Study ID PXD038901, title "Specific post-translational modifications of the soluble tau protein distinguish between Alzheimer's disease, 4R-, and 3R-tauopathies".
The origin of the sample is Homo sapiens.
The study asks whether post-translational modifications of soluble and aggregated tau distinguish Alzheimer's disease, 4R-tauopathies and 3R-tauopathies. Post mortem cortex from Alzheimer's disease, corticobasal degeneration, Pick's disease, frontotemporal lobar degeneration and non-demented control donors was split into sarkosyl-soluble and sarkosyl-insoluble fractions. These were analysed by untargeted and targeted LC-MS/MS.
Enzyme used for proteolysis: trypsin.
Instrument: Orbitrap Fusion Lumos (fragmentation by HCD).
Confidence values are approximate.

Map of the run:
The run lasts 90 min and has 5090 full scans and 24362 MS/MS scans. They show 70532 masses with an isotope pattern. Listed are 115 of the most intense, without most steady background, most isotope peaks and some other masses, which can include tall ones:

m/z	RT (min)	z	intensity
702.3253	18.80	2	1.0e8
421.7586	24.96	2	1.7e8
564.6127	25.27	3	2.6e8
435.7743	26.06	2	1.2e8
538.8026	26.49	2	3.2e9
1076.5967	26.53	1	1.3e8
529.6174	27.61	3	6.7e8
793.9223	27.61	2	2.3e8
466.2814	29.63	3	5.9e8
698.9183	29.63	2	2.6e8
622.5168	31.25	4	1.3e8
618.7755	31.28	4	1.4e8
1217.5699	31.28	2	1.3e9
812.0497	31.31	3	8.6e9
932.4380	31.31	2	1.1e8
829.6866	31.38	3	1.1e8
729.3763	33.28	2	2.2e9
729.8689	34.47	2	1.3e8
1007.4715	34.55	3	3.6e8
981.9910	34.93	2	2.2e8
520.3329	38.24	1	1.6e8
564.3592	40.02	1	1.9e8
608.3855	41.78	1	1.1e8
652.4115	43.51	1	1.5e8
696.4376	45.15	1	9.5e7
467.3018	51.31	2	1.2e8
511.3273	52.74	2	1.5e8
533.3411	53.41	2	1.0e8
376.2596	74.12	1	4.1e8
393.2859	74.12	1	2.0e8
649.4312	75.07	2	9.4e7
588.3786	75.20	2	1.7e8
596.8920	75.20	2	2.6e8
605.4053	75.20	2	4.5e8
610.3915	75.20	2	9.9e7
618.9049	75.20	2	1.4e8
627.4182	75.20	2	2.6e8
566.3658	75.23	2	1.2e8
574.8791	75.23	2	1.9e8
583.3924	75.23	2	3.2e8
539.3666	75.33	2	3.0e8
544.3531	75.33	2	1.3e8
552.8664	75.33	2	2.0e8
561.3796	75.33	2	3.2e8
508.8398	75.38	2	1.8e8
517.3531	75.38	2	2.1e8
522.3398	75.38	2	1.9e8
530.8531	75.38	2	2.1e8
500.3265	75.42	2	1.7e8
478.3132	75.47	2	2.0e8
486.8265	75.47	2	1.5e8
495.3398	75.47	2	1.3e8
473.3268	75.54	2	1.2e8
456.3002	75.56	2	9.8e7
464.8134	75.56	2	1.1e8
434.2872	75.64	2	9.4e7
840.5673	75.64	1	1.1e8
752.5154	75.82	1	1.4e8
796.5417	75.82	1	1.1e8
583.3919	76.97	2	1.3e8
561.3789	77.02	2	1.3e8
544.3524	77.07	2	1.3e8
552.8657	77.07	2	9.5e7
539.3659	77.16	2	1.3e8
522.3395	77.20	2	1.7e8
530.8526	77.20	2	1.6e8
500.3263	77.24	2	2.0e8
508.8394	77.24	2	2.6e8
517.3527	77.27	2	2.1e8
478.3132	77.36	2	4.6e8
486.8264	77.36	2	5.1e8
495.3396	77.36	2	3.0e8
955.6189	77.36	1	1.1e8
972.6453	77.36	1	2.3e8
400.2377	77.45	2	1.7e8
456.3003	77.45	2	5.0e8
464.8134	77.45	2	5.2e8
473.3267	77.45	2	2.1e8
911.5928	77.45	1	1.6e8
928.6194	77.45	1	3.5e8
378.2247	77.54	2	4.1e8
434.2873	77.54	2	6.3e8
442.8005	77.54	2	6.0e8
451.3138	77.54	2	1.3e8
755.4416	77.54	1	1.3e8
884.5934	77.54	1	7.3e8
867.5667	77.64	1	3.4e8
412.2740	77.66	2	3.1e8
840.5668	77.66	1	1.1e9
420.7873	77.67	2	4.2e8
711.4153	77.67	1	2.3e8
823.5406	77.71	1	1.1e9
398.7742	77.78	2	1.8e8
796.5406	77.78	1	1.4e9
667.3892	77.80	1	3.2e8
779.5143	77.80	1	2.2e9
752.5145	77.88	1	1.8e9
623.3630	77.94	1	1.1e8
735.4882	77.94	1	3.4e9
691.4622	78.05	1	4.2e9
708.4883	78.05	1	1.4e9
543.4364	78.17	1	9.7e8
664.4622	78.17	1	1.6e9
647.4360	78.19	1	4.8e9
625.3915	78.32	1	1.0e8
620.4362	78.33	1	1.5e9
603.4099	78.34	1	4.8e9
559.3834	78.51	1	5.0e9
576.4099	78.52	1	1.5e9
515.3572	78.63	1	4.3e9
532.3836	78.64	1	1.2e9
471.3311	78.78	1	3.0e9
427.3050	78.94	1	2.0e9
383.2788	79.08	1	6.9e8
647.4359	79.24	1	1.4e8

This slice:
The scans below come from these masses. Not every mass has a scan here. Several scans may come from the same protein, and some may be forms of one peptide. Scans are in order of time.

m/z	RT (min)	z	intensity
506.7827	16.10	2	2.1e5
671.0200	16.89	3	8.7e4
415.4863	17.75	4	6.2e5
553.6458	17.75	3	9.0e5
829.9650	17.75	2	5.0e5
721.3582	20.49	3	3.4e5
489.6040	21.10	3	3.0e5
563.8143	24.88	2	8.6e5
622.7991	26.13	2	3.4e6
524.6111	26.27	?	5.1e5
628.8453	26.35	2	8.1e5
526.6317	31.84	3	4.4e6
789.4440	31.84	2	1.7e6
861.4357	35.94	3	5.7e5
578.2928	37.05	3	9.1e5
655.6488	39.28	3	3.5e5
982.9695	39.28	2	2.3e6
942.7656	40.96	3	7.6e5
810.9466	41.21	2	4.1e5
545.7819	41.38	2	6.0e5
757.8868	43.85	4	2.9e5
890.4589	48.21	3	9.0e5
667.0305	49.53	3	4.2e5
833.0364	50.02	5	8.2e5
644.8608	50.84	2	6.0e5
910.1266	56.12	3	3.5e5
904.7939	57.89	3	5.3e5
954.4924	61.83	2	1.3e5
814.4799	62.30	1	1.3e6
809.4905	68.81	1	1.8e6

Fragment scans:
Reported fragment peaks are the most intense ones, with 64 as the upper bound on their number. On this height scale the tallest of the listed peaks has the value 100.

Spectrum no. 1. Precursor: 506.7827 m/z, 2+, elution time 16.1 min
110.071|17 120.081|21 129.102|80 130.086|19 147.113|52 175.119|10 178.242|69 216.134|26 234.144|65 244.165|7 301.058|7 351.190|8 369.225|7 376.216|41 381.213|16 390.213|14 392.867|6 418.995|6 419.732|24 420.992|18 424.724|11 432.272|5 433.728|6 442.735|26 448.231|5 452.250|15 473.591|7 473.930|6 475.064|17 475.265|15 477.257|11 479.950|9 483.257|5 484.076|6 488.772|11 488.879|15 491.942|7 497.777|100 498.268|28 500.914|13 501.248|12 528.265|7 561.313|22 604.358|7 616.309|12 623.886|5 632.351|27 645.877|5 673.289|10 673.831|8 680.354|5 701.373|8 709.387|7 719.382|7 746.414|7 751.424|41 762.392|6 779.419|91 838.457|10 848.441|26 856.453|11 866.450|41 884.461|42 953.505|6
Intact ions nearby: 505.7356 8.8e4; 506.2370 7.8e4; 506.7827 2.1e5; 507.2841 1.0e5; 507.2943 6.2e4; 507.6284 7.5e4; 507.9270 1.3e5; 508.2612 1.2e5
Call: RFKEAFSK, firm
Assigned peaks:
147.113: y1 +K
234.144: y2 +S
381.213: y3 +F
452.250: y4 +A
709.387: y6 +KE
856.453: y7 +F
432.272: b3 +RFK
561.313: b4 +E
632.351: b5 +A
779.419: b6 +F
390.213: b6²⁺
866.450: b7 +S
433.728: b7²⁺
129.102: y1-H2O
130.086: y1-NH3
216.134: y2-H2O
762.392: b6-NH3
848.441: b7-H2O
424.724: b7-H2O²⁺
604.358: a5
751.424: a6
838.457: a7
497.777: p-H2O²⁺
498.268: p-NH3²⁺
120.081: Imm-F

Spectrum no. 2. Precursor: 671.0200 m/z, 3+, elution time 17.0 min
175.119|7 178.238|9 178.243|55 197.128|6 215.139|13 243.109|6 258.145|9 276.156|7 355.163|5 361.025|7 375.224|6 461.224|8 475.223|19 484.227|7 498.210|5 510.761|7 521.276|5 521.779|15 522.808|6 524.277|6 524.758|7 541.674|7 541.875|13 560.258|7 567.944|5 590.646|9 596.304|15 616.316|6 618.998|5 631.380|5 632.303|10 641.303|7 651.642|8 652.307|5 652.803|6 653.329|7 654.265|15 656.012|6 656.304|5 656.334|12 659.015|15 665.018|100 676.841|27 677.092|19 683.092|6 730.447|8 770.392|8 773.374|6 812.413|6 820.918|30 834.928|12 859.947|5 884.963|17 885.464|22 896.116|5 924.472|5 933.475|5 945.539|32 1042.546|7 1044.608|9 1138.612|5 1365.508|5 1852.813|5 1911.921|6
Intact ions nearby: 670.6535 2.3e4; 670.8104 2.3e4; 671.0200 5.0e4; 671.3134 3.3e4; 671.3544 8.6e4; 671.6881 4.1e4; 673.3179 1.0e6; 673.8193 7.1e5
Call: ELKTNEDHVSQVQKVEK, firm
Assigned peaks:
276.156: y2 +EK
375.224: y3 +V
631.380: y5 +QK
730.447: y6 +V
945.539: y8 +SQ
1044.608: y9 +V
522.808: y9²⁺
770.392: y13²⁺
820.918: y14²⁺ +T
884.963: y15²⁺ +K
484.227: b8²⁺
641.303: b11²⁺ +VSQ
258.145: y2-H2O
475.223: b8-H2O²⁺
524.758: b9-H2O²⁺
632.303: b11-H2O²⁺
859.947: b15-NH3²⁺
215.139: a2
665.018: p-H2O³⁺
885.464: y15²⁺ M+1

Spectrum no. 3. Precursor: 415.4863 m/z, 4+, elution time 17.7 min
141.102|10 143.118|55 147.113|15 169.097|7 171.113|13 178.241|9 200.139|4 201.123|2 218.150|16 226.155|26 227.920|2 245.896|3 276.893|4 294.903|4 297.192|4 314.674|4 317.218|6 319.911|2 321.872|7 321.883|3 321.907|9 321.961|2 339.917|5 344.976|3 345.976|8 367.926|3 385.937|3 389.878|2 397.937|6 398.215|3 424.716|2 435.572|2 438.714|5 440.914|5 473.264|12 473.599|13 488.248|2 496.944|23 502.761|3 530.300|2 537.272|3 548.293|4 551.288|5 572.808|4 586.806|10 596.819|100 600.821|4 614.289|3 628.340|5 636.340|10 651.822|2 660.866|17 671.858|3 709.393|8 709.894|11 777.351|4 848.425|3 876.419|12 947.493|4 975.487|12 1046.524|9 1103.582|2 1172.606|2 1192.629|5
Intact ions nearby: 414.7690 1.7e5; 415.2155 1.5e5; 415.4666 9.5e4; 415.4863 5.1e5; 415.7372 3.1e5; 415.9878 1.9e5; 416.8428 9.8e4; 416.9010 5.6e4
Call: AVAPKPSSRGEYVVAK, firm
Assigned peaks:
147.113: y1 +K
218.150: y2 +A
317.218: y3 +V
548.293: y10²⁺
1192.629: y11 +P
596.819: y11²⁺
398.215: y11³⁺
660.866: y12²⁺ +K
440.914: y12³⁺
709.393: y13²⁺ +P
473.264: y13³⁺
496.944: y14³⁺ +A
171.113: b2 +AV
671.858: b13²⁺
200.139: y2-H2O
201.123: y2-NH3
143.118: a2
141.102: AP-CO internal
169.097: AP internal
226.155: PK internal
297.192: APK internal
614.289: PSSRGE internal
473.599: y13³⁺ M+1
709.894: y13²⁺ M+1

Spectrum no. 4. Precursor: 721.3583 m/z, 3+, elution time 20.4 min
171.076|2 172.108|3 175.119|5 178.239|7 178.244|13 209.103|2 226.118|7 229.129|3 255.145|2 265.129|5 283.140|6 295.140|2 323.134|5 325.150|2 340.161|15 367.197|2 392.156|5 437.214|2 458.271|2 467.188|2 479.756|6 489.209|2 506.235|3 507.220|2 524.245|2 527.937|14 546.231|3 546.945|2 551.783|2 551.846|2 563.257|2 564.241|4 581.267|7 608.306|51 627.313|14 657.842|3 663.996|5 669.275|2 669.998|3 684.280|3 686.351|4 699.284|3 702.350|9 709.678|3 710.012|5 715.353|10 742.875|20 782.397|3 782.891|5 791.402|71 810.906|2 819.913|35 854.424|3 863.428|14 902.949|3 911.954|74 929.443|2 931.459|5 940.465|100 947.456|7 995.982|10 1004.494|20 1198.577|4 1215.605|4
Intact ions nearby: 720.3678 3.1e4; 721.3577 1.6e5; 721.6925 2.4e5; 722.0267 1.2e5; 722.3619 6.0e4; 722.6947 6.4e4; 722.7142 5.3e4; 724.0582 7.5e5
Call: GPQGPSGPP(+15.99)GVP(+15.99)GSP(+15.99)GSSRP(+15.99)GLR, fair
Assigned peaks:
175.119: y1 +R
458.271: y4 +P(+15.99)GL
479.756: y9²⁺
551.783: y11²⁺ +GS
1215.605: y12 +P(+15.99)
608.306: y12²⁺
657.842: y13²⁺ +V
686.351: y14²⁺ +G
742.875: y15²⁺ +P(+15.99)
791.402: y16²⁺ +P
819.913: y17²⁺ +G
863.428: y18²⁺ +S
911.954: y19²⁺ +P
940.465: y20²⁺ +G
627.313: y20³⁺
1004.494: y21²⁺ +Q
669.998: y21³⁺
702.350: y22³⁺ +P
283.140: b3 +GPQ
340.161: b4 +G
437.214: b5 +P
524.245: b6 +S
581.267: b7 +G
947.456: b11
1198.577: y12-NH3
782.397: y16-H2O²⁺
782.891: y16-NH3²⁺
810.906: y17-H2O²⁺
854.424: y18-H2O²⁺
902.949: y19-H2O²⁺
931.459: y20-H2O²⁺
995.982: y21-NH3²⁺
265.129: b3-H2O
323.134: b4-NH3
506.235: b6-H2O
507.220: b6-NH3
563.257: b7-H2O
564.241: b7-NH3
929.443: b11-H2O
255.145: a3
715.353: p-H2O³⁺
171.076: P(+15.99)G internal
226.118: PQ internal
325.150: GPP(+15.99)G internal
367.197: PP(+15.99)GV internal

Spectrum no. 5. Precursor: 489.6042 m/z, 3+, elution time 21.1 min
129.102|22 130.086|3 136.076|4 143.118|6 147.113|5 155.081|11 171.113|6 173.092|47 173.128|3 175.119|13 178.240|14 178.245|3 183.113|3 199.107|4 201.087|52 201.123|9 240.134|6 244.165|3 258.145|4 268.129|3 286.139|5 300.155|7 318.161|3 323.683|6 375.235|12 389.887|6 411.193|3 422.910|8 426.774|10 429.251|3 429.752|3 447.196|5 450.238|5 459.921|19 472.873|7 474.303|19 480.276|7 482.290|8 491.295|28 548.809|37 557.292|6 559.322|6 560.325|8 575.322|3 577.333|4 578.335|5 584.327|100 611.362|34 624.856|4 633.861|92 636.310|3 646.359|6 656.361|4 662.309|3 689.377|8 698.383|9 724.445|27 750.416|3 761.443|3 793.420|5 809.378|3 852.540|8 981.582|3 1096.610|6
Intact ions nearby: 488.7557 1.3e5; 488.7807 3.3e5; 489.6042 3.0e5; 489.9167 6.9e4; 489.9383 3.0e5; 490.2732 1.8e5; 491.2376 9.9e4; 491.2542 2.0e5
Call: AEVADEKLHVTVR, firm
Assigned peaks:
175.119: y1 +R
375.235: y3 +TV
474.303: y4 +V
611.362: y5 +H
724.445: y6 +L
852.540: y7 +K
426.774: y7²⁺
981.582: y8 +E
491.295: y8²⁺
1096.610: y9 +D
548.809: y9²⁺
584.327: y10²⁺ +A
389.887: y10³⁺
633.861: y11²⁺ +V
422.910: y11³⁺
698.383: y12²⁺ +E
201.087: b2 +AE
300.155: b3 +V
482.290: y8-H2O²⁺
575.322: y10-H2O²⁺
624.856: y11-H2O²⁺
689.377: y12-H2O²⁺
173.092: a2
143.118: VA-CO internal
171.113: VA internal
173.128: VT-CO internal
183.113: VT-H2O internal
201.123: VT internal
240.134: EK-H2O internal
258.145: EK internal
286.139: VAD internal

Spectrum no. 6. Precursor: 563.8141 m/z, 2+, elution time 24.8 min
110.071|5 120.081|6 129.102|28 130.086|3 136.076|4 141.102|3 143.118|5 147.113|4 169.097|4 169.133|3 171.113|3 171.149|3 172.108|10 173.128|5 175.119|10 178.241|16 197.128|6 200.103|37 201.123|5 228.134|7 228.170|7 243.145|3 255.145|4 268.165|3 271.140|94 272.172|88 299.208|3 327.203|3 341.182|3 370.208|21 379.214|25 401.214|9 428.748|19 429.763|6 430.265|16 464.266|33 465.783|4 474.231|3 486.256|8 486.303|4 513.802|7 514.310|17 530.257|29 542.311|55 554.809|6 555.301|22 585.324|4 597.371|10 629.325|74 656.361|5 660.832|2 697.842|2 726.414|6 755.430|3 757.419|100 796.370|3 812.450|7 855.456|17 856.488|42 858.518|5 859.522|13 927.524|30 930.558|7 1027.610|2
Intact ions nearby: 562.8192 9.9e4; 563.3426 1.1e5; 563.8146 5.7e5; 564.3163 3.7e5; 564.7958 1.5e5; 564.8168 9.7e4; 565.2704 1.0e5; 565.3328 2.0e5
Call: (+43.01)-GVAVKVEEPR, good
Assigned peaks:
175.119: y1 +R
272.172: y2 +P
401.214: y3 +E
530.257: y4 +E
629.325: y5 +V
757.419: y6 +K
379.214: y6²⁺
856.488: y7 +V
428.748: y7²⁺
927.524: y8 +A
464.266: y8²⁺
513.802: y9²⁺ +V
200.103: b2 +(+43.01)-GV
271.140: b3 +A
370.208: b4 +V
597.371: b6 +KV
726.414: b7 +E
855.456: b8 +E
255.145: y2-NH3
172.108: a2
243.145: a3
554.809: p-H2O²⁺
555.301: p-NH3²⁺
143.118: VA-CO internal
171.113: VA internal
228.170: VK internal
299.208: AVK internal
486.256: KVEE internal

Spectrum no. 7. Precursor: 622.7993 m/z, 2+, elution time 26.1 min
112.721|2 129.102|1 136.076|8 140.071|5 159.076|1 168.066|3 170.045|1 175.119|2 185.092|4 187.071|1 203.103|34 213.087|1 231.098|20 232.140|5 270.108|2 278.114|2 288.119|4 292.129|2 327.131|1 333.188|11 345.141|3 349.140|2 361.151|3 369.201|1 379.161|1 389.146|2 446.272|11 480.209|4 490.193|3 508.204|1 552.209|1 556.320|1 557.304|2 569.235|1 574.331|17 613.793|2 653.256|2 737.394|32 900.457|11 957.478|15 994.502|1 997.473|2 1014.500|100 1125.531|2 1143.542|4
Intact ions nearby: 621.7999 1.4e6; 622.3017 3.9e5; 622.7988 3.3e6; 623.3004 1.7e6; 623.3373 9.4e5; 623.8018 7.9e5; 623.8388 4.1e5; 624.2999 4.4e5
Call: TEGGYYQITGR, firm
Assigned peaks:
175.119: y1 +R
232.140: y2 +G
333.188: y3 +T
446.272: y4 +I
574.331: y5 +Q
737.394: y6 +Y
369.201: y6²⁺
900.457: y7 +Y
957.478: y8 +G
1014.500: y9 +G
1143.542: y10 +E
231.098: b2 +TE
288.119: b3 +G
345.141: b4 +G
508.204: b5 +Y
556.320: y5-H2O
557.304: y5-NH3
997.473: y9-NH3
1125.531: y10-H2O
213.087: b2-H2O
270.108: b3-H2O
327.131: b4-H2O
490.193: b5-H2O
653.256: b6-H2O
203.103: a2
480.209: a5
613.793: p-H2O²⁺
159.076: TG internal
187.071: EG internal
278.114: GGY internal
292.129: YQ internal
136.076: Imm-Y

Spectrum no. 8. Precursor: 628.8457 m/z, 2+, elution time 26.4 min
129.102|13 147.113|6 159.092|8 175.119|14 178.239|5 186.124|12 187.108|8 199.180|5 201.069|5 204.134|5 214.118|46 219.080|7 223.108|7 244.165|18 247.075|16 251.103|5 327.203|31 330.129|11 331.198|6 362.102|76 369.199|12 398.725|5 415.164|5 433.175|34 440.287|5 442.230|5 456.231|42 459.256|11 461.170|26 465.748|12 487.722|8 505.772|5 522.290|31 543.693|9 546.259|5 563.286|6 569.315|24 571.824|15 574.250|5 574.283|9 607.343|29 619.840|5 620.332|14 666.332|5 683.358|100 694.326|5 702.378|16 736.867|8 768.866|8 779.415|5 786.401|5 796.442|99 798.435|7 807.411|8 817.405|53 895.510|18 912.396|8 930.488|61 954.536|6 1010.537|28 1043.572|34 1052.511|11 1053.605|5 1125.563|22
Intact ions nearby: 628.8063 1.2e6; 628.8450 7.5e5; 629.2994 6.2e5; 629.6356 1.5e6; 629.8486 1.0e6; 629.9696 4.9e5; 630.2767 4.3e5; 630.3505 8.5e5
Call: (+43.01)-AVLIDKDQSPK, good
Assigned peaks:
147.113: y1 +K
244.165: y2 +P
331.198: y3 +S
459.256: y4 +Q
574.283: y5 +D
702.378: y6 +K
817.405: y7 +D
930.488: y8 +I
465.748: y8²⁺
1043.572: y9 +L
522.290: y9²⁺
571.824: y10²⁺ +V
214.118: b2 +(+43.01)-AV
327.203: b3 +L
440.287: b4 +I
798.435: b7 +DKD
129.102: y1-H2O
442.230: y4-NH3
186.124: a2
619.840: p-H2O²⁺
620.332: p-NH3²⁺

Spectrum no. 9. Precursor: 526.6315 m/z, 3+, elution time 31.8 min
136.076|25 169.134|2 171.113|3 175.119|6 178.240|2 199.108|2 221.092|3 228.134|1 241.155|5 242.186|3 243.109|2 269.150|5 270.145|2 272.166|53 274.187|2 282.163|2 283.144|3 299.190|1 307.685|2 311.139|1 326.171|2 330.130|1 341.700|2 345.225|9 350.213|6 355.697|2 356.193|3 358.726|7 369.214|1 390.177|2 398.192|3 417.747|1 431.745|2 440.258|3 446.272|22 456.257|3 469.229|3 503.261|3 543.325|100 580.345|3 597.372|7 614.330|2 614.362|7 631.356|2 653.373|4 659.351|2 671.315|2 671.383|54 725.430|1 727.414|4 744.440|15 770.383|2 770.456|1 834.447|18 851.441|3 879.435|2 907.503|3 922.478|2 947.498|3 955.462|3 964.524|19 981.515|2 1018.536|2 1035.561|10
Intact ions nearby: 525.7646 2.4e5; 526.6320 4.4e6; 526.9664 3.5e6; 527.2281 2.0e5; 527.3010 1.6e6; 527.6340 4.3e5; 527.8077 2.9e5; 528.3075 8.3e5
Call: LKINQFYGAPTAVR, firm
Assigned peaks:
175.119: y1 +R
274.187: y2 +V
345.225: y3 +A
446.272: y4 +T
543.325: y5 +P
272.166: y5²⁺
614.362: y6 +A
307.685: y6²⁺
671.383: y7 +G
834.447: y8 +Y
981.515: y9 +F
242.186: b2 +LK
597.372: b5 +INQ
299.190: b5²⁺
744.440: b6 +F
907.503: b7 +Y
964.524: b8 +G
1035.561: b9 +A
653.373: y7-H2O
169.134: b3-H2O²⁺
580.345: b5-NH3
727.414: b6-NH3
947.498: b8-NH3
1018.536: b9-NH3
171.113: AV internal
199.108: PT internal
221.092: YG internal
228.134: IN internal
243.109: NQ internal
270.145: APT internal
283.144: FY-CO internal
311.139: FY internal
356.193: INQ internal
369.214: PTAV internal
390.177: NQF internal
503.261: INQF internal
136.076: Imm-Y

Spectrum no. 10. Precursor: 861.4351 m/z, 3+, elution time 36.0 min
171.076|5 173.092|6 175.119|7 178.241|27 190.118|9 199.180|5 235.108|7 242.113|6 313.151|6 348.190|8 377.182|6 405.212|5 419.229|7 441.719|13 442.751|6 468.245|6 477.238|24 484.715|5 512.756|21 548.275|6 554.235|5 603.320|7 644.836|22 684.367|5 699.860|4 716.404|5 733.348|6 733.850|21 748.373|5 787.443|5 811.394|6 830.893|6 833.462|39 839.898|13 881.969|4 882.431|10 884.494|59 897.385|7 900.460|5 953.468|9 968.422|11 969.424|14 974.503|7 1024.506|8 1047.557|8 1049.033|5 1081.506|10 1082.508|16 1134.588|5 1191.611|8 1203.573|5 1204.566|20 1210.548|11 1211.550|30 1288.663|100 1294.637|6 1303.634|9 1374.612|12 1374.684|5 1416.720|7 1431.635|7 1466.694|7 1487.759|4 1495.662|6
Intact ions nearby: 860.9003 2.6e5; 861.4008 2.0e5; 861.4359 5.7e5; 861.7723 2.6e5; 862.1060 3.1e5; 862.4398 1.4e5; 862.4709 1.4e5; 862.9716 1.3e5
Call: SGPSGSAPAVAAAAAQPGSYPALSAQAAR, firm
Assigned peaks:
175.119: y1 +R
603.320: y6
716.404: y7 +L
787.443: y8 +A
884.494: y9 +P
442.751: y9²⁺
1047.557: y10 +Y
1134.588: y11 +S
1191.611: y12 +G
1288.663: y13 +P
644.836: y13²⁺
1416.720: y14 +Q
1487.759: y15 +A
242.113: b3 +SGP
811.394: b10
882.431: b11 +A
953.468: b12 +A
1024.506: b13 +A
1294.637: b16 +AAQ
699.860: y14-H2O²⁺
313.151: GSAP internal

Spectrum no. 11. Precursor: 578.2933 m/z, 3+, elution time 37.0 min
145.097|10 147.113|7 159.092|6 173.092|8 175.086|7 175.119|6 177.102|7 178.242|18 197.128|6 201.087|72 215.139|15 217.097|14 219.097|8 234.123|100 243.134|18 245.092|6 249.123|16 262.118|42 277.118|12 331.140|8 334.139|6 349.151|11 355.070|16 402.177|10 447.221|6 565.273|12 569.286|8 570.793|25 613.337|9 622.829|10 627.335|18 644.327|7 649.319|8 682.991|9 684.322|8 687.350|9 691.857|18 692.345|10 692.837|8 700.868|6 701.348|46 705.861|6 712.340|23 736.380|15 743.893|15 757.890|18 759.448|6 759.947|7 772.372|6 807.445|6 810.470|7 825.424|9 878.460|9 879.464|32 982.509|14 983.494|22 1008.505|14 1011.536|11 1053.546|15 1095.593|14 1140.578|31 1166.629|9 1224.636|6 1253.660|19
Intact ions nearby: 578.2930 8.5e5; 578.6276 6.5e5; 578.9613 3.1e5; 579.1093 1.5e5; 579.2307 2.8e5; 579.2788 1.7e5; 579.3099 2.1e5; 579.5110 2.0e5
Call: NFSAGGHKVGLGFELEA, good
Assigned peaks:
219.097: y2 +EA
736.380: y15²⁺
262.118: b2 +NF
349.151: b3 +S
701.348: b14²⁺
757.890: b15²⁺ +L
201.087: y2-H2O
245.092: b2-NH3
331.140: b3-H2O
402.177: b4-H2O
692.345: b14-H2O²⁺
692.837: b14-NH3²⁺
234.123: a2
334.139: GFE internal
447.221: LGFE internal

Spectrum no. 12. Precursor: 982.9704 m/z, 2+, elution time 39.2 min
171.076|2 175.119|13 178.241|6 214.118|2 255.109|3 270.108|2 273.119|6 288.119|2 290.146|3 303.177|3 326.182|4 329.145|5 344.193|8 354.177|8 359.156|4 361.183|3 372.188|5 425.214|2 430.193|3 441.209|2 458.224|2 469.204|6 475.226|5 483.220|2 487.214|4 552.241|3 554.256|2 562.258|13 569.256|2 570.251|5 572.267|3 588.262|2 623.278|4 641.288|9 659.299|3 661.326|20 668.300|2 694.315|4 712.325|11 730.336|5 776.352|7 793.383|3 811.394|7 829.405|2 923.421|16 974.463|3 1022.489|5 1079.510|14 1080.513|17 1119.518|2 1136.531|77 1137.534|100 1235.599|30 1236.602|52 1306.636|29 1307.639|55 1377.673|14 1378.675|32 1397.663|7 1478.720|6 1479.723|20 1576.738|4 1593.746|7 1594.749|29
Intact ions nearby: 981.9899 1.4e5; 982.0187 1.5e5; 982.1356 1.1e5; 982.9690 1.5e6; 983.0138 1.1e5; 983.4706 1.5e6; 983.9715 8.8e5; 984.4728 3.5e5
Call: GTGGVDTAAVGGVFDVSNADR, firm
Assigned peaks:
175.119: y1 +R
290.146: y2 +D
361.183: y3 +A
475.226: y4 +N
562.258: y5 +S
661.326: y6 +V
776.352: y7 +D
923.421: y8 +F
1022.489: y9 +V
1079.510: y10 +G
1136.531: y11 +G
1235.599: y12 +V
1306.636: y13 +A
1377.673: y14 +A
1478.720: y15 +T
1593.746: y16 +D
273.119: b4
372.188: b5 +V
487.214: b6 +D
588.262: b7 +T
659.299: b8 +A
730.336: b9 +A
829.405: b10 +V
255.109: b4-H2O
354.177: b5-H2O
469.204: b6-H2O
570.251: b7-H2O
641.288: b8-H2O
712.325: b9-H2O
811.394: b10-H2O
344.193: a5
974.463: p-NH3²⁺
214.118: GGV internal
270.108: DTA-H2O internal
288.119: DTA internal
329.145: GGVD internal
359.156: DTAA internal
1080.513: y10 M+1
1137.534: y11 M+1

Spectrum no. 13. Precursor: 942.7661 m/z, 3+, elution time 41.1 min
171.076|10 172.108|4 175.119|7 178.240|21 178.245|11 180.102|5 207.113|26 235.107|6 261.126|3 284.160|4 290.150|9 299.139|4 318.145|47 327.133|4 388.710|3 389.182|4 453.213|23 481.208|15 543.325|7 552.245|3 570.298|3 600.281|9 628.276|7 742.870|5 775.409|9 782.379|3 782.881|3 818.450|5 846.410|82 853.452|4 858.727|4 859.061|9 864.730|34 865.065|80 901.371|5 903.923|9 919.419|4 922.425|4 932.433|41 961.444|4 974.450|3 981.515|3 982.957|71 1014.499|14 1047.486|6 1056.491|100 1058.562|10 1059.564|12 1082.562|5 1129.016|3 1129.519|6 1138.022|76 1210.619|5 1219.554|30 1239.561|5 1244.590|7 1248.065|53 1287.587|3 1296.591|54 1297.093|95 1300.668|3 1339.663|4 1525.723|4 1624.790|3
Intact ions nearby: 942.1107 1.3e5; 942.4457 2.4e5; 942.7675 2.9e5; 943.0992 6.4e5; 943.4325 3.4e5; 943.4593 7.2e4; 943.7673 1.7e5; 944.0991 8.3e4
Call: AYPGYYFTGDGAYRTEGGYYQITGR, firm
Assigned peaks:
175.119: y1 +R
1014.499: y9
1244.590: y11 +TE
782.379: y13²⁺ +YR
846.410: y15²⁺ +GA
903.923: y16²⁺ +D
932.433: y17²⁺ +G
982.957: y18²⁺ +T
1056.491: y19²⁺ +F
1138.022: y20²⁺ +Y
1219.554: y21²⁺ +Y
1248.065: y22²⁺ +G
1296.591: y23²⁺ +P
864.730: y23³⁺
235.107: b2 +AY
389.182: b4 +PG
552.245: b5 +Y
974.450: y18-NH3²⁺
1047.486: y19-H2O²⁺
1129.016: y20-H2O²⁺
1129.519: y20-NH3²⁺
1239.561: y22-NH3²⁺
1287.587: y23-H2O²⁺
207.113: a2
299.139: YY-CO internal
318.145: YPG internal
327.133: YY internal
481.208: YPGY internal
628.276: PGYYF internal
782.881: y13²⁺ M+1
865.065: y23³⁺ M+1
1297.093: y23²⁺ M+1

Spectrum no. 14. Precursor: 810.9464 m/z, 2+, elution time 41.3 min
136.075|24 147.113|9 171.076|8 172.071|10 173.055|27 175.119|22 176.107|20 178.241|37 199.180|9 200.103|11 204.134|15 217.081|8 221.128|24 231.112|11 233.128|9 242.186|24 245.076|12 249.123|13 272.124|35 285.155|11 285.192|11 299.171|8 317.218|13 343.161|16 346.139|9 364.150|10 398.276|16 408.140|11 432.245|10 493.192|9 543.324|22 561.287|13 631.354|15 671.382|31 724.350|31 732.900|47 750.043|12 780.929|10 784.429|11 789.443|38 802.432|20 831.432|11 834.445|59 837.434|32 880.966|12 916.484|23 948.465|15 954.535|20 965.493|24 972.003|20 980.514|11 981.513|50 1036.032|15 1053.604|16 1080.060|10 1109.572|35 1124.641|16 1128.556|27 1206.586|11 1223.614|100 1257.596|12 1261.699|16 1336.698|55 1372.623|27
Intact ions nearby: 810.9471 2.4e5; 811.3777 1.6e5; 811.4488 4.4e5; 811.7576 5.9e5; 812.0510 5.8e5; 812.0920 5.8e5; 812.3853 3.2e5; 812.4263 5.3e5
Relative to scan 9, this peptide measures about 43.01 Da heavier. Shared peaks include that scan's y1, y5, y7, y8 and y9. Shifted by that mass: that scan's b2 to 285.192.
Call: (+43.01)-LKINQFYGAPTAVR, good
Assigned peaks:
175.119: y1 +R
543.324: y5
671.382: y7 +GA
834.445: y8 +Y
981.513: y9 +F
1109.572: y10 +Q
1223.614: y11 +N
1336.698: y12 +I
732.900: y13²⁺ +K
285.192: b2 +(+43.01)-LK
398.276: b3 +I
1206.586: y11-NH3
802.432: p-NH3²⁺
136.075: Imm-Y

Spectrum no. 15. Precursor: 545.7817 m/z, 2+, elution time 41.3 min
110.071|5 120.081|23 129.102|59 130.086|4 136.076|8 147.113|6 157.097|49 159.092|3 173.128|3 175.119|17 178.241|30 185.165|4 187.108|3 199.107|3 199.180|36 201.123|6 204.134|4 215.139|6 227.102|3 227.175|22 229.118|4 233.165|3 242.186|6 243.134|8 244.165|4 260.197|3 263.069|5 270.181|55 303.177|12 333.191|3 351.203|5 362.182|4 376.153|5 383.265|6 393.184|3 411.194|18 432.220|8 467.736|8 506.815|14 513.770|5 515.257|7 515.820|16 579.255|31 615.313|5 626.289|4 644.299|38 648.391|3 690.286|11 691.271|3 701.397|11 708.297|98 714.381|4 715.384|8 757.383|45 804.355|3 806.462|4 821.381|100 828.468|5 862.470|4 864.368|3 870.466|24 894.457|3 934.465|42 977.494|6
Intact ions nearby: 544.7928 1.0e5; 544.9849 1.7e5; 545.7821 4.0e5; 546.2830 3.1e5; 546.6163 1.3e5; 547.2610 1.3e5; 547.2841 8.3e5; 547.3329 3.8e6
Call: (+43.01)-LLIEM(+15.99)EQR, good
Assigned peaks:
175.119: y1 +R
303.177: y2 +Q
432.220: y3 +E
579.255: y4 +M(+15.99)
708.297: y5 +E
821.381: y6 +I
411.194: y6²⁺
934.465: y7 +L
467.736: y7²⁺
157.097: b1 +(+43.01)-L
270.181: b2 +L
383.265: b3 +I
515.257: y4-CH4SO
644.299: y5-CH4SO
690.286: y5-H2O
691.271: y5-NH3
757.383: y6-CH4SO
804.355: y6-NH3
870.466: y7-CH4SO
129.102: a1
242.186: a2
199.180: LI-CO internal
215.139: IE-CO internal
227.175: LI internal
243.134: IE internal

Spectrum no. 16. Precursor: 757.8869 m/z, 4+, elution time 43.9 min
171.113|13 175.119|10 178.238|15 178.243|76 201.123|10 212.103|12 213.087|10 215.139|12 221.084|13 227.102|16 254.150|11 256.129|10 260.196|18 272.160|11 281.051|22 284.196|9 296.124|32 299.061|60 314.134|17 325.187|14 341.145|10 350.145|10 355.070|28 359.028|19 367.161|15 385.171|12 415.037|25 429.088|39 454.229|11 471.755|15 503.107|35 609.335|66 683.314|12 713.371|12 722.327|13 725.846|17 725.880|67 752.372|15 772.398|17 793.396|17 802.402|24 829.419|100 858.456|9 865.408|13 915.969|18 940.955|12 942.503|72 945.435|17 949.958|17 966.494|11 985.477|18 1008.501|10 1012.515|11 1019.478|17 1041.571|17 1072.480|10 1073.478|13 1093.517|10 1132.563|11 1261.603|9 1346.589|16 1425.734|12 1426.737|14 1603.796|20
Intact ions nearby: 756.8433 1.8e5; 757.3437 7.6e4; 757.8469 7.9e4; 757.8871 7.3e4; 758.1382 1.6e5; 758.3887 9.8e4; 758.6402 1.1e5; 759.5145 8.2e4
Call: LGTAEIEDAIADHPAVPESAVIGYPHDIK, good
Assigned peaks:
260.196: y2 +IK
609.335: y5 +PHD
772.398: y6 +Y
829.419: y7 +G
942.503: y8 +I
471.755: y8²⁺
1041.571: y9 +V
1425.734: y13
713.371: y13²⁺
171.113: b2 +LG
272.160: b3 +T
1603.796: b16
802.402: b16²⁺
254.150: b3-H2O
325.187: b4-H2O
454.229: b5-H2O
793.396: b16-H2O²⁺
949.958: b19-H2O²⁺
985.477: b20-H2O²⁺
284.196: AVI internal
296.124: PES-H2O internal
314.134: PES internal
350.145: DHP internal
385.171: PESA internal
1426.737: y13 M+1

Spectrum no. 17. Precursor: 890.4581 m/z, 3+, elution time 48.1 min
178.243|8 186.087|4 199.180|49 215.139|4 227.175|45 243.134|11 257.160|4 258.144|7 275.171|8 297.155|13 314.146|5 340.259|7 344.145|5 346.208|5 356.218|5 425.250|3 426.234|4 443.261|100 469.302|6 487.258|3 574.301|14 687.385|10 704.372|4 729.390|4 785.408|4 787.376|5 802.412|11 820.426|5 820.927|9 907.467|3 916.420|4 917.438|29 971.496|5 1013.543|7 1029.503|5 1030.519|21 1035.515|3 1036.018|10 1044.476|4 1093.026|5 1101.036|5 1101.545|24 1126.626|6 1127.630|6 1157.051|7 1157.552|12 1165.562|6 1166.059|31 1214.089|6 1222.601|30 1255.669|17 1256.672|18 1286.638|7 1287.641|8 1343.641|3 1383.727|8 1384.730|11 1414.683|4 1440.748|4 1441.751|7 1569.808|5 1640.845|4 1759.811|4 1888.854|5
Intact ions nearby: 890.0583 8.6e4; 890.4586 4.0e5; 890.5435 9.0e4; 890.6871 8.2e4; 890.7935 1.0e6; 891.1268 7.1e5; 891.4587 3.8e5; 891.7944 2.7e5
Call: LLIEMEQRLEQGQAIDDLMPAQK, firm
Assigned peaks:
275.171: y2 +QK
346.208: y3 +A
443.261: y4 +P
574.301: y5 +M
687.385: y6 +L
802.412: y7 +D
917.438: y8 +D
1030.519: y9 +I
1286.638: y12 +GQA
1035.515: y18²⁺
1101.036: y19²⁺ +M
1165.562: y20²⁺ +E
227.175: b2 +LL
340.259: b3 +I
469.302: b4 +E
729.390: b6 +ME
1013.543: b8 +QR
1126.626: b9 +L
1255.669: b10 +E
1383.727: b11 +Q
1440.748: b12 +G
820.426: b14²⁺ +QA
257.160: y2-H2O
258.144: y2-NH3
425.250: y4-H2O
426.234: y4-NH3
1157.051: y20-NH3²⁺
199.180: a2
186.087: QG internal
215.139: IE-CO internal
243.134: IE internal
297.155: PAQ internal
314.146: QGQ internal
344.145: IDD internal
356.218: LIE internal
487.258: LIEM internal
820.927: b14²⁺ M+1
1127.630: b9 M+1
1157.552: y20-NH3²⁺ M+1
1256.672: b10 M+1
1287.641: y12 M+1
1384.730: b11 M+1
1441.751: b12 M+1

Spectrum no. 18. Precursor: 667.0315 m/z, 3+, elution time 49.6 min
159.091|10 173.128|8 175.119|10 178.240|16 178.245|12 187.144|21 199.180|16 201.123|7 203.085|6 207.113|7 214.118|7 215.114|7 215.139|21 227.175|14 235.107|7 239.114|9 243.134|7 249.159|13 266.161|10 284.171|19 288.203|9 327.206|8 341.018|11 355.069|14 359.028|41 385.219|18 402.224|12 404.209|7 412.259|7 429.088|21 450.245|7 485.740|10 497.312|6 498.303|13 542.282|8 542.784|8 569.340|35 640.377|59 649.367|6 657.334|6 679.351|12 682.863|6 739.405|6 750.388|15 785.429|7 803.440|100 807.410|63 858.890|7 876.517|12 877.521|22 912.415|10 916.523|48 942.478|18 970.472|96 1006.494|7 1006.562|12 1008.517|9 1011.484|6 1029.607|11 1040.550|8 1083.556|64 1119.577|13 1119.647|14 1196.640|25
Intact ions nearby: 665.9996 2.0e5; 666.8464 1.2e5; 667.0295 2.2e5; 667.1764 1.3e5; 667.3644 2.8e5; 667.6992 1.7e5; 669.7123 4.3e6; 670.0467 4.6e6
Call: (+43.01)-GIVHTQAGYLLYAALTHK, fair
Assigned peaks:
284.171: y2 +HK
385.219: y3 +T
498.303: y4 +L
569.340: y5 +A
640.377: y6 +A
803.440: y7 +Y
402.224: y7²⁺
916.523: y8 +L
1029.607: y9 +L
214.118: b2 +(+43.01)-GI
450.245: b4 +VH
679.351: b6 +TQ
750.388: b7 +A
807.410: b8 +G
404.209: b8²⁺
970.472: b9 +Y
485.740: b9²⁺
1083.556: b10 +L
542.282: b10²⁺
1196.640: b11 +L
266.161: y2-H2O
785.429: y7-H2O
942.478: a9
187.144: LT-CO internal
199.180: LL-CO internal
207.113: YA-CO internal
215.139: LT internal
227.175: LL internal
235.107: YA internal
239.114: HT internal
542.784: b10²⁺ M+1

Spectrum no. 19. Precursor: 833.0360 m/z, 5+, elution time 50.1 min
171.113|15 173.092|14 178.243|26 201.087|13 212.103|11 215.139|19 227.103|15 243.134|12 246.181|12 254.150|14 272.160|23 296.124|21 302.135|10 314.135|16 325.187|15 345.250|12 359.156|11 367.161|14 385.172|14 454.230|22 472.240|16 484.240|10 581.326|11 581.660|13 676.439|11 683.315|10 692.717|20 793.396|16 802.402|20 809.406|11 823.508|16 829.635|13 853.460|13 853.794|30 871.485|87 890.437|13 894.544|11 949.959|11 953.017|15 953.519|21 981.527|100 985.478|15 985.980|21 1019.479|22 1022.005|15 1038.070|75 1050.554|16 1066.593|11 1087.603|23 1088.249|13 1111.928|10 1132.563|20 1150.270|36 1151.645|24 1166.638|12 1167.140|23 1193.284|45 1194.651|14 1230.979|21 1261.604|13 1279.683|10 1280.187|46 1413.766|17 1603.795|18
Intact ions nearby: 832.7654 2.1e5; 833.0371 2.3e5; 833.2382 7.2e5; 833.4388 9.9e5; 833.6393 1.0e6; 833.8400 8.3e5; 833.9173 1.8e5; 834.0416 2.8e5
Compared with scan 16, the neutral mass is about 1132.63 Da heavier. The peaks in common include that scan's b2, b3, b16 and b16²⁺. Moved by the same mass, divided by the ion's charge: that scan's y8²⁺ to 1038.070 (y19²⁺ here), y13²⁺ to 1279.683 (y24²⁺ here).
Call: LGTAEIEDAIADHPAVPESAVIGYPHDIKGEAAFAFIVVK, good
Assigned peaks:
246.181: y2 +VK
345.250: y3 +V
676.439: y6 +AFI
823.508: y7 +F
894.544: y8 +A
1151.645: y11 +GEA
871.485: y16²⁺
581.326: y16³⁺
953.017: y17²⁺ +Y
981.527: y18²⁺ +G
1038.070: y19²⁺ +I
1087.603: y20²⁺ +V
1166.638: y22²⁺ +SA
1279.683: y24²⁺ +PE
853.460: y24³⁺
171.113: b2 +LG
272.160: b3 +T
472.240: b5 +AE
1603.795: b16
802.402: b16²⁺
254.150: b3-H2O
325.187: b4-H2O
454.230: b5-H2O
793.396: b16-H2O²⁺
949.959: b19-H2O²⁺
985.478: b20-H2O²⁺
829.635: p-NH3⁵⁺
173.092: TA internal
201.087: AE internal
215.139: EI-CO internal
227.103: PE internal
243.134: EI internal
296.124: PES-H2O internal
302.135: TAE internal
314.135: PES internal
359.156: GTAE internal
385.172: PESA internal
484.240: PESAV internal
581.660: y16³⁺ M+1
853.794: y24³⁺ M+1
953.519: y17²⁺ M+1
985.980: b20-H2O²⁺ M+1
1167.140: y22²⁺ M+1

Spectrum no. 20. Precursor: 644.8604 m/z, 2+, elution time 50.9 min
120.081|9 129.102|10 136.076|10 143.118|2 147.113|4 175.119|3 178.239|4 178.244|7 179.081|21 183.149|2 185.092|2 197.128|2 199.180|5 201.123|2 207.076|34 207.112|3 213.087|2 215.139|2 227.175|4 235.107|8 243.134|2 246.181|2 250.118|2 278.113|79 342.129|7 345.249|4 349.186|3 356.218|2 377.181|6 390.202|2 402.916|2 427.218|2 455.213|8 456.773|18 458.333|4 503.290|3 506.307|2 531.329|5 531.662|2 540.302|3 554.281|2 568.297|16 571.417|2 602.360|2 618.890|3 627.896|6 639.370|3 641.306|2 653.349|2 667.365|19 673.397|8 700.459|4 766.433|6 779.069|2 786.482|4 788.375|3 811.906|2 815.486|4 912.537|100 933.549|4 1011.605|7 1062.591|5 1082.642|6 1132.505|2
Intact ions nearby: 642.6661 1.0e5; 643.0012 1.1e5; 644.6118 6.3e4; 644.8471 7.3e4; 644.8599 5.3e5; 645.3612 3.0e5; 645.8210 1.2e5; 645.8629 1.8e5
Call: (+43.01)-YAVPDEILVVK, good
Assigned peaks:
147.113: y1 +K
246.181: y2 +V
345.249: y3 +V
458.333: y4 +L
571.417: y5 +I
700.459: y6 +E
815.486: y7 +D
912.537: y8 +P
456.773: y8²⁺
1011.605: y9 +V
506.307: y9²⁺
1082.642: y10 +A
207.076: b1 +(+43.01)-Y
278.113: b2 +A
377.181: b3 +V
129.102: y1-H2O
179.081: a1
250.118: a2
349.186: a3
185.092: PD-CO internal
197.128: VP internal
199.180: IL-CO internal
213.087: PD internal
215.139: EI-CO internal
227.175: IL internal
243.134: EI internal
342.129: PDE internal
356.218: EIL internal
455.213: PDEI internal
568.297: PDEIL internal
667.365: PDEILV internal
136.076: Imm-Y

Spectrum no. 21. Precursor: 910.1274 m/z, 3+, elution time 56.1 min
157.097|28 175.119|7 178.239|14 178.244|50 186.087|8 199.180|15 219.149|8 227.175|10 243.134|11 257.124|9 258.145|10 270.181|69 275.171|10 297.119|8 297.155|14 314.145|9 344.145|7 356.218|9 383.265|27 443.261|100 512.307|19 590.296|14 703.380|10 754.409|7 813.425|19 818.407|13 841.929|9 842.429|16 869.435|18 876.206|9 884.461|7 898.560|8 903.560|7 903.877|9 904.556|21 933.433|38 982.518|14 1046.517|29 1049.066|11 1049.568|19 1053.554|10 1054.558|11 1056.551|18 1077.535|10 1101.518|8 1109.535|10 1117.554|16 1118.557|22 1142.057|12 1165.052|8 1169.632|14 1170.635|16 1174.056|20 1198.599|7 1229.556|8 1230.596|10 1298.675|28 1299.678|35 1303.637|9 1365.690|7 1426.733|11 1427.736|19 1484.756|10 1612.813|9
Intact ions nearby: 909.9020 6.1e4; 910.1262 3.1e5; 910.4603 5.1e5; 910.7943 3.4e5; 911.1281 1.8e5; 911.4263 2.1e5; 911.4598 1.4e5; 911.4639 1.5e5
Against scan 15, the neutral mass is about 1637.81 Da heavier. Shared peaks include scan 15's b1, b2 and b3.
Call: (+43.01)-LLIEMEQRLEQGQAIDDLM(+15.99)PAQK, good
Assigned peaks:
275.171: y2 +QK
443.261: y4 +PA
590.296: y5 +M(+15.99)
703.380: y6 +L
818.407: y7 +D
933.433: y8 +D
1046.517: y9 +I
1117.554: y10 +A
157.097: b1 +(+43.01)-L
270.181: b2 +L
383.265: b3 +I
512.307: b4 +E
1056.551: b8
1169.632: b9 +L
1298.675: b10 +E
1426.733: b11 +Q
841.929: b14²⁺ +GQA
258.145: y2-NH3
754.409: y7-CH4SO
869.435: y8-CH4SO
982.518: y9-CH4SO
1053.554: y10-CH4SO
1165.052: y20-NH3²⁺
186.087: QG internal
199.180: LI-CO internal
227.175: LI internal
243.134: IE internal
257.124: GQA internal
297.155: PAQ internal
314.145: QGQ internal
344.145: IDD internal
356.218: LIE internal
842.429: b14²⁺ M+1
1054.558: y10-CH4SO M+1
1118.557: y10 M+1
1170.635: b9 M+1
1299.678: b10 M+1
1427.736: b11 M+1

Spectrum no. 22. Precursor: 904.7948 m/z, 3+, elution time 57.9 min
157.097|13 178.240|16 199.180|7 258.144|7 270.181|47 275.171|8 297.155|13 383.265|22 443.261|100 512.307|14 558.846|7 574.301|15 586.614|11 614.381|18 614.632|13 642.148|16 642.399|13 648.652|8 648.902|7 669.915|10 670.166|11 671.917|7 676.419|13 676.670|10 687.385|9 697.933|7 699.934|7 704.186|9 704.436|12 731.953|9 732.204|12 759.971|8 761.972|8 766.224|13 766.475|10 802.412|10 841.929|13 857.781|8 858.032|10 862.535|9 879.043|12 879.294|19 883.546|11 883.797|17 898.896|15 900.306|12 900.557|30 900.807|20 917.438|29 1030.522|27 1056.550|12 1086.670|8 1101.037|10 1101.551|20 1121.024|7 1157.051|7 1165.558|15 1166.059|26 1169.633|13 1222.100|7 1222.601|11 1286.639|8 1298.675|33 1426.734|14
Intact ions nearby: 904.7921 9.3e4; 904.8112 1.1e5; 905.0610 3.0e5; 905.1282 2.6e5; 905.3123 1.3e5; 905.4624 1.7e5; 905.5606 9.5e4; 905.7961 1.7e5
Relative to scan 21, this peptide measures about 16.00 Da lighter. The peaks in common include scan 21's b4, b8, b9, b10, b11, b14²⁺, y2 and y4. Shifted by that mass: scan 21's y5 to 574.301, y6 to 687.385, y7 to 802.412, y8 to 917.438, y9 to 1030.522.
Call: (+43.01)-LLIEMEQRLEQGQAIDDLMPAQK, good
Assigned peaks:
275.171: y2 +QK
443.261: y4 +PA
574.301: y5 +M
687.385: y6 +L
802.412: y7 +D
917.438: y8 +D
1030.522: y9 +I
1101.551: y10 +A
1286.639: y12 +GQ
1101.037: y19²⁺
1165.558: y20²⁺ +E
1222.100: y21²⁺ +I
157.097: b1 +(+43.01)-L
270.181: b2 +L
383.265: b3 +I
512.307: b4 +E
1056.550: b8
1169.633: b9 +L
1298.675: b10 +E
1426.734: b11 +Q
841.929: b14²⁺ +GQA
258.144: y2-NH3
1157.051: y20-NH3²⁺
297.155: PAQ internal
1166.059: y20²⁺ M+1
1222.601: y21²⁺ M+1

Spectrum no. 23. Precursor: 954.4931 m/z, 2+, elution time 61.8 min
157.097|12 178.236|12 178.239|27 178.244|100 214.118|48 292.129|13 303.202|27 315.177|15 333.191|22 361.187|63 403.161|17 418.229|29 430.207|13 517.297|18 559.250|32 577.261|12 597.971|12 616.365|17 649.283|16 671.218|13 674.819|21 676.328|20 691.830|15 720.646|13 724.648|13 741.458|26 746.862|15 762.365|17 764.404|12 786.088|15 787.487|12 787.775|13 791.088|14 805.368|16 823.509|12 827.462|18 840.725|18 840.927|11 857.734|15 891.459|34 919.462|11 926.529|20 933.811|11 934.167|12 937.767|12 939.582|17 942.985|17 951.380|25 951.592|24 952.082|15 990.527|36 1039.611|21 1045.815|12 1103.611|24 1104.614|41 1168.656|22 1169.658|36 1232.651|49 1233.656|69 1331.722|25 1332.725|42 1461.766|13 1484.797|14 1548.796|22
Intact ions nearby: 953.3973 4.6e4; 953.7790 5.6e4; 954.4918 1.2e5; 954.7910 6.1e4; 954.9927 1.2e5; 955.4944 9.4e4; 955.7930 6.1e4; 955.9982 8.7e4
Call: (+43.01)-LGFSEVELVQM(+15.99)VVDGVK, good
Assigned peaks:
303.202: y3 +GVK
418.229: y4 +D
517.297: y5 +V
616.365: y6 +V
891.459: y8 +QM(+15.99)
990.527: y9 +V
1103.611: y10 +L
1232.651: y11 +E
1331.722: y12 +V
157.097: b1 +(+43.01)-L
214.118: b2 +G
361.187: b3 +F
577.261: b5 +SE
676.328: b6 +V
805.368: b7 +E
827.462: y8-CH4SO
926.529: y9-CH4SO
1039.611: y10-CH4SO
1168.656: y11-CH4SO
430.207: b4-H2O
559.250: b5-H2O
333.191: a3
292.129: GFS internal
1233.656: y11 M+1

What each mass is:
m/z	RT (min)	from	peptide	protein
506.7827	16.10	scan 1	RFKEAFSK	AQP4
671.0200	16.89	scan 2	ELKTNEDHVSQVQKVEK	IQSEC1
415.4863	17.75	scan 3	AVAPKPSSRGEYVVAK	NDUFS7
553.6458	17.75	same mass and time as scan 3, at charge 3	AVAPKPSSRGEYVVAK	NDUFS7
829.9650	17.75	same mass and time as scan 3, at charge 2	AVAPKPSSRGEYVVAK	NDUFS7
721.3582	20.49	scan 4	GPQGPSGPP(+15.99)GVP(+15.99)GSP(+15.99)GSSRP(+15.99)GLR (uncertain)	COL4A3, if the peptide is right
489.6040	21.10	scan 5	AEVADEKLHVTVR	PRKCA
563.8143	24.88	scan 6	(+43.01)-GVAVKVEEPR	MACROD1
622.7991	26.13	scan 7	TEGGYYQITGR	ACSS1
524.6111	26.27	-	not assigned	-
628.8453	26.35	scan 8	(+43.01)-AVLIDKDQSPK	HIBCH
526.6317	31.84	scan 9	LKINQFYGAPTAVR	ACSS1
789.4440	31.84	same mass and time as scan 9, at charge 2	LKINQFYGAPTAVR	ACSS1
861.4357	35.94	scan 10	SGPSGSAPAVAAAAAQPGSYPALSAQAAR	ACSS1
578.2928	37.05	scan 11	NFSAGGHKVGLGFELEA	VDAC3
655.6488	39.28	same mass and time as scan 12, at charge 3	GTGGVDTAAVGGVFDVSNADR	CKB
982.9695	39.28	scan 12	GTGGVDTAAVGGVFDVSNADR	CKB
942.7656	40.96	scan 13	AYPGYYFTGDGAYRTEGGYYQITGR	ACSS1
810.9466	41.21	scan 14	(+43.01)-LKINQFYGAPTAVR	ACSS1
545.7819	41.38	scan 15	(+43.01)-LLIEM(+15.99)EQR	CKB
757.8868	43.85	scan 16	LGTAEIEDAIADHPAVPESAVIGYPHDIK	ACSS1
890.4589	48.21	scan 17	LLIEMEQRLEQGQAIDDLMPAQK	CKB
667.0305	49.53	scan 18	(+43.01)-GIVHTQAGYLLYAALTHK (uncertain)	ACSS1, if the peptide is right
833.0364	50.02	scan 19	LGTAEIEDAIADHPAVPESAVIGYPHDIKGEAAFAFIVVK	ACSS1
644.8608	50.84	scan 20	(+43.01)-YAVPDEILVVK	ACSS1
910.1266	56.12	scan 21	(+43.01)-LLIEMEQRLEQGQAIDDLM(+15.99)PAQK	CKB
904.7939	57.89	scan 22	(+43.01)-LLIEMEQRLEQGQAIDDLMPAQK	CKB
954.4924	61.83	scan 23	(+43.01)-LGFSEVELVQM(+15.99)VVDGVK	CKB
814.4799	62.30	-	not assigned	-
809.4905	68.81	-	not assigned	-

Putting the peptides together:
- Scans 7, 9, 10, 13, 14, 16, 19 and 20: 7 peptides of Acetyl-coenzyme A synthetase 2-like, mitochondrial (ACSS1, Q9NUB1). These scans cover residues 39-67, 379-392, 524-548, 560-599 and 623-633 of its 689 residues. Scan 18 may belong here too.
- Scans 12, 15, 17, 21, 22 and 23: 4 peptides of Creatine kinase B-type (CKB, P12277). These scans cover residues 321-381 of its 381 residues.